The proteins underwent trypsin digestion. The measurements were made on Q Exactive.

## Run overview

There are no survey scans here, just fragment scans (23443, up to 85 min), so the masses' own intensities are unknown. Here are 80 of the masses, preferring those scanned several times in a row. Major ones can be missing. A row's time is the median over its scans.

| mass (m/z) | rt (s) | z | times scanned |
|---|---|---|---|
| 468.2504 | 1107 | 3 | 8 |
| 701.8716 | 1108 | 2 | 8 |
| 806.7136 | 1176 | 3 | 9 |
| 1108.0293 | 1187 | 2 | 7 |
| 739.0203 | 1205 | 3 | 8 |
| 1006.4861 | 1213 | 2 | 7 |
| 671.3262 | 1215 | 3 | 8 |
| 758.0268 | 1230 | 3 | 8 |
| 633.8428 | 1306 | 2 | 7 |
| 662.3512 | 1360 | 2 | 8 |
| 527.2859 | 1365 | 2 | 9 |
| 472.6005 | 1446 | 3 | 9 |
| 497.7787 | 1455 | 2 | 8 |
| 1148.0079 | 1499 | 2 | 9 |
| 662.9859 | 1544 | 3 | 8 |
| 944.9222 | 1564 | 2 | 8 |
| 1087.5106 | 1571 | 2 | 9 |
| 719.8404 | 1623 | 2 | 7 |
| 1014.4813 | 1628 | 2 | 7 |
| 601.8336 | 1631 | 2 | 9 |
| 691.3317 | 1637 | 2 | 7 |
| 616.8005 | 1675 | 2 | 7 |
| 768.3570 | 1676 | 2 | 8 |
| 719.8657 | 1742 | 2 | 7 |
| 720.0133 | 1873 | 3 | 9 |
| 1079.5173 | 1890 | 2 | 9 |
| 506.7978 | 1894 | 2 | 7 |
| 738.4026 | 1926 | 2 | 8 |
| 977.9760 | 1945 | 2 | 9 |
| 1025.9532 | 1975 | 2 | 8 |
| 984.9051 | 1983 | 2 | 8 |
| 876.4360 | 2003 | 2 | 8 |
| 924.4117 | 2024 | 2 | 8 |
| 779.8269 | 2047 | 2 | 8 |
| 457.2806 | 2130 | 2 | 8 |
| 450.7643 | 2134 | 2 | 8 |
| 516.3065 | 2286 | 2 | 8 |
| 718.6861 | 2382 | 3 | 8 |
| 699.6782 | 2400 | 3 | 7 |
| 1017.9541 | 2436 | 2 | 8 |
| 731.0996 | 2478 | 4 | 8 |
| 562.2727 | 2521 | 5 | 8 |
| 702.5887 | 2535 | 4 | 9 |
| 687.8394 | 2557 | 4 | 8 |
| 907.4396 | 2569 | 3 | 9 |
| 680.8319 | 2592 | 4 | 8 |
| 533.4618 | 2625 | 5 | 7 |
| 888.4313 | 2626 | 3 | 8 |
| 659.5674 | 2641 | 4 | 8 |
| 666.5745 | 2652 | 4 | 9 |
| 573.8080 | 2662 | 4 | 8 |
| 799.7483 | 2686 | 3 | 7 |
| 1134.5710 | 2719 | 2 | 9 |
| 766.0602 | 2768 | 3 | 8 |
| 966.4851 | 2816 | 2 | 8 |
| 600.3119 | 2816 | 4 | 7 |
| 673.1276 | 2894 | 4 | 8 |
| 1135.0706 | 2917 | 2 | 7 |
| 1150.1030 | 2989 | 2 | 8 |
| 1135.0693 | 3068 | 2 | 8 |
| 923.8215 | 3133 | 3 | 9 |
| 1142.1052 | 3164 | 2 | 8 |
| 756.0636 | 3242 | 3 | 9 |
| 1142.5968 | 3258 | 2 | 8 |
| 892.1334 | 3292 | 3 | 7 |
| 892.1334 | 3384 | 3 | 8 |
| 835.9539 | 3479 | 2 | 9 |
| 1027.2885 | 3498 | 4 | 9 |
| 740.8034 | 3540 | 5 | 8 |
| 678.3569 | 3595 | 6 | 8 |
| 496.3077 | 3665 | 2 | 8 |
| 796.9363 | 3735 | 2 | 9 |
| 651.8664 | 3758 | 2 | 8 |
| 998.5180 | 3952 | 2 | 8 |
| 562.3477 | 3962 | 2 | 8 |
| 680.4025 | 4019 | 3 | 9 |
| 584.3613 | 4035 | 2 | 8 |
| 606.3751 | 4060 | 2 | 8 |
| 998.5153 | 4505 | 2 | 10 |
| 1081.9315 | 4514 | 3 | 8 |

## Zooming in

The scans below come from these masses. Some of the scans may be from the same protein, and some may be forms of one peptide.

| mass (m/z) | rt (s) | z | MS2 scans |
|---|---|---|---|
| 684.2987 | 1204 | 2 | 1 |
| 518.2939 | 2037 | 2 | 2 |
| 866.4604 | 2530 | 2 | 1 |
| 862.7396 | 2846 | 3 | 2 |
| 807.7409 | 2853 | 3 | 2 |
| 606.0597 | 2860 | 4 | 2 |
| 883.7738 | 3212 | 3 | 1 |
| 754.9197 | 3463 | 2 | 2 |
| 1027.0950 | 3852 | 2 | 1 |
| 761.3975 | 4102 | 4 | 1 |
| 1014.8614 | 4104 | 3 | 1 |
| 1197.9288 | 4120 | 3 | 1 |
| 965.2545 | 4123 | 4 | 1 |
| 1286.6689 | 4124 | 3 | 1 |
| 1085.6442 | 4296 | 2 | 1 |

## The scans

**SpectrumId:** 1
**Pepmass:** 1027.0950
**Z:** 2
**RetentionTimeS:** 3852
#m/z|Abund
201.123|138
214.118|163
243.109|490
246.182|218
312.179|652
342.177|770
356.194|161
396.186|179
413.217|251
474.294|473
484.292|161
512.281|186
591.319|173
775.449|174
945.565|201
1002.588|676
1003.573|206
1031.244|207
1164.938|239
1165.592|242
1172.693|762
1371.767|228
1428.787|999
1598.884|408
Matched peaks: {"y2": 246.182, "y4": 474.294, "y7": 775.449, "y9": 945.565, "y10": 1002.588, "y12": 1172.693, "y14": 1371.767, "y15": 1428.787, "y17": 1598.884, "b2": 214.118, "b3": 342.177, "b5": 512.281, "TV internal": 201.123, "NQ internal": 243.109, "NQL internal": 356.194, "NQLG internal": 413.217}
Proposed peptide: VNQLGIGAQGLGGLTTVLDVK
Match probability: 0.99

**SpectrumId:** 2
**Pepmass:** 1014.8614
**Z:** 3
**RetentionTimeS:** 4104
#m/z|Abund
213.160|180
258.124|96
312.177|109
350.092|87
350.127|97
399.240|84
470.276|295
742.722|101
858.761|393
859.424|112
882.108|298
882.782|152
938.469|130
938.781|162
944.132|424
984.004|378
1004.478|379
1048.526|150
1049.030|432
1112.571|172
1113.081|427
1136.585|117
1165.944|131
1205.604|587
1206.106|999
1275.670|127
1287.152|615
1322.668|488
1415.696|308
Matched peaks: {"y8": 1004.478, "y16^2": 984.004, "y17^2": 1048.526, "y18^2": 1112.571, "y20^2": 1205.604, "y21^2": 1287.152, "y22^2": 1322.668, "y22^3": 882.108, "y23^2": 1415.696, "y23^3": 944.132, "b2": 213.160, "b3": 399.240, "b4": 470.276, "WA internal": 258.124, "y18^2 M+1": 1113.081, "y20^2 M+1": 1206.106}
Proposed peptide: VIWAYGEKEGLQFTLFRPFNWMGPR
Match probability: 0.90

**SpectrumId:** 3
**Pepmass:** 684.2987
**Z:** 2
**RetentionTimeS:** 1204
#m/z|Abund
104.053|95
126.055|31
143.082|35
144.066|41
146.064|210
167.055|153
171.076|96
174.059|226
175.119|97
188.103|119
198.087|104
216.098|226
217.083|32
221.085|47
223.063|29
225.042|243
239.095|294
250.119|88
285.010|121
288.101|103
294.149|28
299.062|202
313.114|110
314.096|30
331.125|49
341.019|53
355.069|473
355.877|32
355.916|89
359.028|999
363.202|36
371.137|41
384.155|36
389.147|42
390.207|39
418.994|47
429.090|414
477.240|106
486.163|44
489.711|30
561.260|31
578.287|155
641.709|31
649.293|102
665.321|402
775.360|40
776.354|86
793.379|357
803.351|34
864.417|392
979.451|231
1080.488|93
Matched peaks: {"y1": 175.119, "y3": 390.207, "y4": 477.240, "y5": 578.287, "y6": 665.321, "y7": 793.379, "y8": 864.417, "y9": 979.451, "y10": 1080.488, "b1": 174.059, "b2": 288.101, "b3": 389.147, "y5-NH3": 561.260, "y7-H2O": 775.360, "y7-NH3": 776.354, "b3-H2O": 371.137, "b4-H2O": 486.163, "a1": 146.064, "NTD-H2O internal": 313.114, "NTD internal": 331.125, "Imm-M": 104.053}
Proposed peptide: [Acetyl]-MNTDAQSTSNTR
Match probability: 0.99

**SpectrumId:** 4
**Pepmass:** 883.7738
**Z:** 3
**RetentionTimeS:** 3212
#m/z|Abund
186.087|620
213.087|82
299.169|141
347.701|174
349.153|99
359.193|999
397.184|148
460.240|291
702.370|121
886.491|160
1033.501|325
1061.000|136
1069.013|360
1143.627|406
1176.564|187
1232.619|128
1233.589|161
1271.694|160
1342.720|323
Matched peaks: {"y3": 359.193, "y17^2": 1033.501, "y18^2": 1069.013, "y21^2": 1232.619, "b2": 186.087, "b3": 299.169, "b11": 1176.564, "PD internal": 213.087}
Proposed peptide: GQLDVATFNTESWDRLEVTQPDK
Match probability: 0.90
Apparently also in the isolation window: FGGYAQSGLLAEITPDK/2 at m/z 883.96, with y4 460.240, y6 702.370, y8 886.491, y11 1143.627, y12 1271.694, y13 1342.720

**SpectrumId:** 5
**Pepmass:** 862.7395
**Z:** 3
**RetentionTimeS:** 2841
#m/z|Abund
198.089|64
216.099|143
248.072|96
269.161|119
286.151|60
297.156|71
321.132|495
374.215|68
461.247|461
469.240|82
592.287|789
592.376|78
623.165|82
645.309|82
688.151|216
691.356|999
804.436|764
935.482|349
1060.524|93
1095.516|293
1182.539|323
Matched peaks: {"y3": 374.215, "y4": 461.247, "y5": 592.287, "y6": 691.356, "y7": 804.436, "y8": 935.482, "y9": 1095.516, "y10": 1182.539, "b3": 216.099, "b8": 645.309, "b12": 1060.524, "y2-NH3": 286.151, "b3-H2O": 198.089, "b4-H2O": 297.156, "b6-H2O": 469.240, "SC[Carbamidomethyl] internal": 248.072}
Proposed peptide: GGTVTAGTSSQITDGASC[Carbamidomethyl]MIVMSAQR
Match probability: 0.90

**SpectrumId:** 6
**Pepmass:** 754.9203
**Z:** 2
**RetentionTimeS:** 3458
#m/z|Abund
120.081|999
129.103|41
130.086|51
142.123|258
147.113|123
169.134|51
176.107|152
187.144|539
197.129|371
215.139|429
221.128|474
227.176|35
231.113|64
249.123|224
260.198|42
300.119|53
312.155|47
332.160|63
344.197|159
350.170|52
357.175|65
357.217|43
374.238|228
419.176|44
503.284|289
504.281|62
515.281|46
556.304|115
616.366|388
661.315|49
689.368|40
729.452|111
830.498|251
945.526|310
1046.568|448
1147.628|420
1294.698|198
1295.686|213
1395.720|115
Matched peaks: {"y1": 147.113, "y2": 260.198, "y3": 374.238, "y4": 503.284, "y5": 616.366, "y6": 729.452, "y7": 830.498, "y8": 945.526, "y9": 1046.568, "y10": 1147.628, "y11": 1294.698, "y12": 1395.720, "b2": 215.139, "y1-H2O": 129.103, "y1-NH3": 130.086, "y3-NH3": 357.217, "y9-NH3^2": 515.281, "y12-H2O^2": 689.368, "b2-H2O": 197.129, "b3-H2O": 344.197, "b6-H2O": 661.315, "a2": 187.144, "TF-CO internal": 221.128, "IL internal": 227.176, "TF-H2O internal": 231.113, "TF internal": 249.123, "TFT-H2O internal": 332.160, "TFT internal": 350.170, "LEN internal": 357.175, "TTDT internal": 419.176, "Imm-F": 120.081}
Proposed peptide: ITFTTDTILENLK
Match probability: 0.99

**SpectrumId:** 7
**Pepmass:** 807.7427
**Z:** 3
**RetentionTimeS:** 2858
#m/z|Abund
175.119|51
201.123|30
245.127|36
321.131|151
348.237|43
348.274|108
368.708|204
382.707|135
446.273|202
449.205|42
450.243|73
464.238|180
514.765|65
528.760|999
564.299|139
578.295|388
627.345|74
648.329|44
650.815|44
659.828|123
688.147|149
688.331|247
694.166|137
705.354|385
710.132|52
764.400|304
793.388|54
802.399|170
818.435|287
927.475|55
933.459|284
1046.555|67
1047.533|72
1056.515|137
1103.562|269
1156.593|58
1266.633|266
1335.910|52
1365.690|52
Matched peaks: {"y1": 175.119, "y4": 446.273, "y6": 648.329, "y7": 705.354, "y8": 818.435, "y9": 933.459, "y10": 1046.555, "y11": 1103.562, "y12": 1266.633, "y13": 1365.690, "b5": 627.345, "b6": 764.400, "b6^2": 382.707, "b7": 927.475, "b7^2": 464.238, "b8": 1056.515, "b8^2": 528.760, "b9^2": 578.295, "b10^2": 659.828, "b11^2": 688.331, "b13^2": 802.399, "y2-NH3": 245.127, "y10-H2O^2": 514.765, "b10-H2O^2": 650.815, "b13-H2O^2": 793.388, "IS internal": 201.123, "EVYG internal": 449.205}
Proposed peptide: LLREDHYEVYGLDIGSDAISR
Match probability: 0.99

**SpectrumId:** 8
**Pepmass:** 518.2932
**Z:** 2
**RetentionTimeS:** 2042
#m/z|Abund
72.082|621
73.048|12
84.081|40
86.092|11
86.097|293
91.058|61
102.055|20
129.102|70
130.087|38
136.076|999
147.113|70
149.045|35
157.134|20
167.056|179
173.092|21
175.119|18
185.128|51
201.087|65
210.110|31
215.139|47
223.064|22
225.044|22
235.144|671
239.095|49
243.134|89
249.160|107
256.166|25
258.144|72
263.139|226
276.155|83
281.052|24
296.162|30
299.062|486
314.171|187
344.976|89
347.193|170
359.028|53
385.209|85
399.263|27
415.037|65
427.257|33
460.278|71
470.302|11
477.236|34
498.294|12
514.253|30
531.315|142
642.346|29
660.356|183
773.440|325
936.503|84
Matched peaks: {"y1": 147.113, "y2": 276.155, "y3": 347.193, "y4": 460.278, "y5": 531.315, "y6": 660.356, "y7": 773.440, "y8": 936.503, "b2": 263.139, "y1-H2O": 129.102, "y1-NH3": 130.087, "y2-H2O": 258.144, "y6-H2O": 642.346, "a2": 235.144, "AL-CO internal": 157.134, "EA-CO internal": 173.092, "AL internal": 185.128, "EA internal": 201.087, "IE-CO internal": 215.139, "IE internal": 243.134, "ALA internal": 256.166, "IEA-H2O internal": 296.162, "IEA internal": 314.171, "EALA internal": 385.209, "IEAL internal": 427.257, "YIEA internal": 477.236, "Imm-V": 72.082, "Imm-K-NH3": 84.081, "Imm-L/I": 86.097, "Imm-E": 102.055, "Imm-Y": 136.076}
Proposed peptide: VYIEALAEK
Match probability: 0.99

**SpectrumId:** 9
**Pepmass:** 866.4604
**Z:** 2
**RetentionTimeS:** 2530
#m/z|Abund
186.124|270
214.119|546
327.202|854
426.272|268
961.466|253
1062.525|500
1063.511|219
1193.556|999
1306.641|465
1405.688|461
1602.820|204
Matched peaks: {"y10": 961.466, "y11": 1062.525, "y12": 1193.556, "y13": 1306.641, "b2": 214.119, "b3": 327.202, "b4": 426.272, "a2": 186.124}
Proposed peptide: NVIVIMTTNAGAETAAR
Match probability: 0.90

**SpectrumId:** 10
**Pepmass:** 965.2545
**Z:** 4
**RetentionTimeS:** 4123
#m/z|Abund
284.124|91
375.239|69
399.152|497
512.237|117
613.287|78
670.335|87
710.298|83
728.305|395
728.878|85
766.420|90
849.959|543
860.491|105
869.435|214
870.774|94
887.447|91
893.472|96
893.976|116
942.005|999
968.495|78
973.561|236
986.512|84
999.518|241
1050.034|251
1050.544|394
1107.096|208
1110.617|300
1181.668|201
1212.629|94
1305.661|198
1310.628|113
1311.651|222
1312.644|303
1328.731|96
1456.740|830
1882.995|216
Matched peaks: {"y3": 375.239, "y8": 860.491, "y9": 973.561, "y10": 1110.617, "y11": 1181.668, "y12": 1328.731, "y16^2": 849.959, "y17^2": 893.472, "y18": 1882.995, "y18^2": 942.005, "y19^2": 999.518, "y20^2": 1050.034, "y25^2": 1305.661, "y25^3": 870.774, "b9": 887.447, "b10": 986.512, "y23-H2O^2": 1212.629, "b7-H2O": 670.335, "b9-H2O": 869.435, "b10-H2O": 968.495, "PAD internal": 284.124, "PADD internal": 399.152, "PADDL internal": 512.237, "PADDLT internal": 613.287, "y17^2 M+1": 893.976, "y20^2 M+1": 1050.544}
Proposed peptide: EGSITSIQAVYVPADDLTDPSPATTFAHLDATVVLSR
Match probability: 0.90

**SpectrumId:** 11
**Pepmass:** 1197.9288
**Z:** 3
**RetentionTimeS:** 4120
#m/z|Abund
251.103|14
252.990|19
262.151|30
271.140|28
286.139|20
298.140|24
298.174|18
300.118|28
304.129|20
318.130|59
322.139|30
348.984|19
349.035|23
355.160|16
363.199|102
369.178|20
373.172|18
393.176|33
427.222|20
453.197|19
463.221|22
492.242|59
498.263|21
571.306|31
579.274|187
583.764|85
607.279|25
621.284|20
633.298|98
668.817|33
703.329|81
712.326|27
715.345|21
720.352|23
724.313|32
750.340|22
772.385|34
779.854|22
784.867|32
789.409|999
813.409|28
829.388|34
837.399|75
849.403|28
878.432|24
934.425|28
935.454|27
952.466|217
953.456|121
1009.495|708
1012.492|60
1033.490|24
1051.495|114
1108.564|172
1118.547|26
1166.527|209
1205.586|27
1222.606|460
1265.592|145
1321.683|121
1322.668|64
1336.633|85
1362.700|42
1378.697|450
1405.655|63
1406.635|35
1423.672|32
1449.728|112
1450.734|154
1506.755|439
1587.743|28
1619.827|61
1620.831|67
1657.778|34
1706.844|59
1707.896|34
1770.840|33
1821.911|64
Matched peaks: {"y2": 262.151, "y3": 363.199, "y4": 492.242, "y5": 579.274, "y7": 789.409, "y8": 952.466, "y9": 1009.495, "y10": 1108.564, "y11": 1222.606, "y12": 1321.683, "y13": 1378.697, "y14": 1449.728, "y15": 1506.755, "y16": 1619.827, "y18": 1821.911, "b3": 318.130, "b6": 724.313, "b7": 837.399, "b9": 1051.495, "b10": 1166.527, "b10^2": 583.764, "b11": 1265.592, "b11^2": 633.298, "b12": 1336.633, "b12^2": 668.817, "b13": 1423.672, "b13^2": 712.326, "b15": 1657.778, "b15^2": 829.388, "b16": 1770.840, "y7-NH3": 772.385, "y8-NH3": 935.454, "y11-NH3": 1205.586, "b3-H2O": 300.118, "b8-H2O": 934.425, "b9-H2O": 1033.490, "b13-H2O": 1405.655, "b13-NH3": 1406.635, "b13-H2O^2": 703.329, "b14-H2O^2": 784.867, "SY internal": 251.103, "GVN internal": 271.140, "DVA internal": 286.139, "PIS internal": 298.174, "ASY-H2O internal": 304.129, "ASY internal": 322.139, "DVAS internal": 373.172, "ASYA internal": 393.176, "PISE internal": 427.222, "YAID internal": 463.221, "y14 M+1": 1450.734, "y16 M+1": 1620.831}
Proposed peptide: TTDYKDLDVDVASYAIDSLGAGVNVGYPISETSR
Match probability: 0.99

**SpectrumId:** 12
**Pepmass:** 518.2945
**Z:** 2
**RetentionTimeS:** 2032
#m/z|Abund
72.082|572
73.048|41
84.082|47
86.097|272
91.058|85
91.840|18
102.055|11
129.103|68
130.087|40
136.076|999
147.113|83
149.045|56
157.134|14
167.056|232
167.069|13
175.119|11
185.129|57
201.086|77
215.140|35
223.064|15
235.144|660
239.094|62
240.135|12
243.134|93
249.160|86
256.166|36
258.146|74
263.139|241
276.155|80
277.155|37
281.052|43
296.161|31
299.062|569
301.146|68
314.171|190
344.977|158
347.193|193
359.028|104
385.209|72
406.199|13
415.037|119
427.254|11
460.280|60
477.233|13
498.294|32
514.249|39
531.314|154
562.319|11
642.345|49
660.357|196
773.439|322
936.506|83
The same precursor as scan 8 and at about the same time. The peaks in common include scan 8's y1, y2, y3, y4, y5, y6, y7 and y8.
Matched peaks: {"y1": 147.113, "y2": 276.155, "y3": 347.193, "y4": 460.280, "y5": 531.314, "y6": 660.357, "y7": 773.439, "y8": 936.506, "b2": 263.139, "y1-H2O": 129.103, "y1-NH3": 130.087, "y2-H2O": 258.146, "y6-H2O": 642.345, "a2": 235.144, "AL-CO internal": 157.134, "AL internal": 185.129, "EA internal": 201.086, "IE-CO internal": 215.140, "IE internal": 243.134, "YI-CO internal": 249.160, "ALA internal": 256.166, "YI internal": 277.155, "IEA-H2O internal": 296.161, "IEA internal": 314.171, "EALA internal": 385.209, "YIE internal": 406.199, "IEAL internal": 427.254, "YIEA internal": 477.233, "Imm-V": 72.082, "Imm-K-NH3": 84.082, "Imm-L/I": 86.097, "Imm-E": 102.055, "Imm-Y": 136.076}
Proposed peptide: VYIEALAEK
Match probability: 0.99

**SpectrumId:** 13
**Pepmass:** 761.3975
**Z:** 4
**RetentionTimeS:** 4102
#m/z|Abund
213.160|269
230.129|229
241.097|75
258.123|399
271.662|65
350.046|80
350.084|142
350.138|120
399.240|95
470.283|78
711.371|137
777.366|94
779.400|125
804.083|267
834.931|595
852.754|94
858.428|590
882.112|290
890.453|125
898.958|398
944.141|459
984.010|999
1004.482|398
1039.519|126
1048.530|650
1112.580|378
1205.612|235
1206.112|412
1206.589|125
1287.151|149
The same neutral mass as scan 2, in a different charge state and at about the same time. Recurring here: that scan's y8, y16^2, y17^2, y18^2, y20^2, y21^2, y22^3 and y23^3.
Matched peaks: {"y8": 1004.482, "y13^2": 834.931, "y14^2": 898.958, "y16^2": 984.010, "y17^2": 1048.530, "y18^2": 1112.580, "y20^2": 1205.612, "y20^3": 804.083, "y21^2": 1287.151, "y21^3": 858.428, "y22^3": 882.112, "y23^3": 944.141, "b2": 213.160, "b3": 399.240, "b4": 470.283, "y14-NH3^2": 890.453, "y17-H2O^2": 1039.519, "WA-CO internal": 230.129, "WA internal": 258.123, "YGE internal": 350.138, "y20^2 M+1": 1206.112}
Proposed peptide: VIWAYGEKEGLQFTLFRPFNWMGPR
Match probability: 0.90

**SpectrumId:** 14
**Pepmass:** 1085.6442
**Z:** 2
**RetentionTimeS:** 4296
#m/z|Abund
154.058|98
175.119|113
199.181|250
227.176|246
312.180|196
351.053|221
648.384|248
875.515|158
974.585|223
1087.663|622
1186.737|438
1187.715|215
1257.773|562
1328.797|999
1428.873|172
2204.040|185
Matched peaks: {"y1": 175.119, "y6": 648.384, "y8": 875.515, "y9": 974.585, "y10": 1087.663, "y11": 1186.737, "y12": 1257.773, "y13": 1328.797, "b2": 227.176, "a2": 199.181}
Proposed peptide: IILSDSNVAAVLVNIFGGIVR
Match probability: 0.90

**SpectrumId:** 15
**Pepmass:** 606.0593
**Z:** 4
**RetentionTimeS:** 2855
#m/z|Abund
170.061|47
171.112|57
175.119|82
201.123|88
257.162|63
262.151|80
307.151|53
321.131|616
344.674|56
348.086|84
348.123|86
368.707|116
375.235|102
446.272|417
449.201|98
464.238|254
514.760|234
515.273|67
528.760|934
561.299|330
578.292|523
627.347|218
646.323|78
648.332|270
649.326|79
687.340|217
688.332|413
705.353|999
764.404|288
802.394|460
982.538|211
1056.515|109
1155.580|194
The same neutral mass as scan 7, in a different charge state and at about the same time. Shared peaks include scan 7's b8^2, b9^2, b11^2, b13^2, y1, y4, y6 and y7.
Matched peaks: {"y1": 175.119, "y2": 262.151, "y3": 375.235, "y4": 446.272, "y5": 561.299, "y6": 648.332, "y7": 705.353, "b5": 627.347, "b6": 764.404, "b7^2": 464.238, "b8": 1056.515, "b8^2": 528.760, "b9": 1155.580, "b9^2": 578.292, "b11^2": 688.332, "b13^2": 802.394, "y7-H2O": 687.340, "GL internal": 171.112, "IS internal": 201.123, "EVYG internal": 449.201}
Proposed peptide: LLREDHYEVYGLDIGSDAISR
Match probability: 0.99

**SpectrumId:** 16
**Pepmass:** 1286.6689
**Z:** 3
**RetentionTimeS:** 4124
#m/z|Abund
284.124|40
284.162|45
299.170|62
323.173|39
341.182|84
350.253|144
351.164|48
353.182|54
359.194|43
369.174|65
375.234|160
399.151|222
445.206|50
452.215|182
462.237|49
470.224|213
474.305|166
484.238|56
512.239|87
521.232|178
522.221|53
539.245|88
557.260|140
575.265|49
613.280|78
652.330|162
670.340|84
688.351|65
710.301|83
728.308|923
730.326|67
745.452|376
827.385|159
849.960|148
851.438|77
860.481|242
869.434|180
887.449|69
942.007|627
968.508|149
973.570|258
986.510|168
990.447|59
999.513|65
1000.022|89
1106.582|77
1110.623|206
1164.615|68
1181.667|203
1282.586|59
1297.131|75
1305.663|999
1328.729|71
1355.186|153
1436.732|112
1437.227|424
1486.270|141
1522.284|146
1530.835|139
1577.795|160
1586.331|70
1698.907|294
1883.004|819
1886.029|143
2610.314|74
The same neutral mass as scan 10, at another charge and at about the same time. Shared peaks include that scan's y10, y11, y12, y16^2, y18, y18^2, y19^2 and y25^2.
Matched peaks: {"y3": 375.234, "y4": 474.305, "y7": 745.452, "y8": 860.481, "y9": 973.570, "y10": 1110.623, "y11": 1181.667, "y12": 1328.729, "y14": 1530.835, "y16": 1698.907, "y16^2": 849.960, "y18": 1883.004, "y18^2": 942.007, "y19^2": 999.513, "y21^2": 1106.582, "y25": 2610.314, "y25^2": 1305.663, "y26^2": 1355.186, "y27^2": 1436.732, "y28^2": 1486.270, "b6": 575.265, "b7": 688.351, "b9": 887.449, "b10": 986.510, "y11-NH3": 1164.615, "y25-NH3^2": 1297.131, "b4-H2O": 369.174, "b5-H2O": 470.224, "b6-H2O": 557.260, "b7-H2O": 670.340, "b9-H2O": 869.434, "b10-H2O": 968.508, "PAD internal": 284.124, "QAV internal": 299.170, "PSPA internal": 353.182, "GSIT internal": 359.194, "PADD internal": 399.151, "QAVY internal": 462.237, "PADDL internal": 512.239, "PADDLT internal": 613.280, "y19^2 M+1": 1000.022}
Proposed peptide: EGSITSIQAVYVPADDLTDPSPATTFAHLDATVVLSR
Match probability: 0.99

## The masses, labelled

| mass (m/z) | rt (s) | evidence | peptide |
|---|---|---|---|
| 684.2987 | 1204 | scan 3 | [Acetyl]-MNTDAQSTSNTR |
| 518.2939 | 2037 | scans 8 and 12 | VYIEALAEK |
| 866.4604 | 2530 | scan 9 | NVIVIMTTNAGAETAAR |
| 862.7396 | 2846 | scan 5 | GGTVTAGTSSQITDGASC[Carbamidomethyl]MIVMSAQR |
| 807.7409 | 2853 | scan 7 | LLREDHYEVYGLDIGSDAISR |
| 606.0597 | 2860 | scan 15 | LLREDHYEVYGLDIGSDAISR |
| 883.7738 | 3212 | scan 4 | GQLDVATFNTESWDRLEVTQPDK |
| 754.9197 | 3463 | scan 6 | ITFTTDTILENLK |
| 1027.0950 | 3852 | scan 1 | VNQLGIGAQGLGGLTTVLDVK |
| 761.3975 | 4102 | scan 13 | VIWAYGEKEGLQFTLFRPFNWMGPR |
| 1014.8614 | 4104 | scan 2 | VIWAYGEKEGLQFTLFRPFNWMGPR |
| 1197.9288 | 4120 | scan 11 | TTDYKDLDVDVASYAIDSLGAGVNVGYPISETSR |
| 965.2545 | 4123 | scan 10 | EGSITSIQAVYVPADDLTDPSPATTFAHLDATVVLSR |
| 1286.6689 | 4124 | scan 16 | EGSITSIQAVYVPADDLTDPSPATTFAHLDATVVLSR |
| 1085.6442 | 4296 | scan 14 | IILSDSNVAAVLVNIFGGIVR |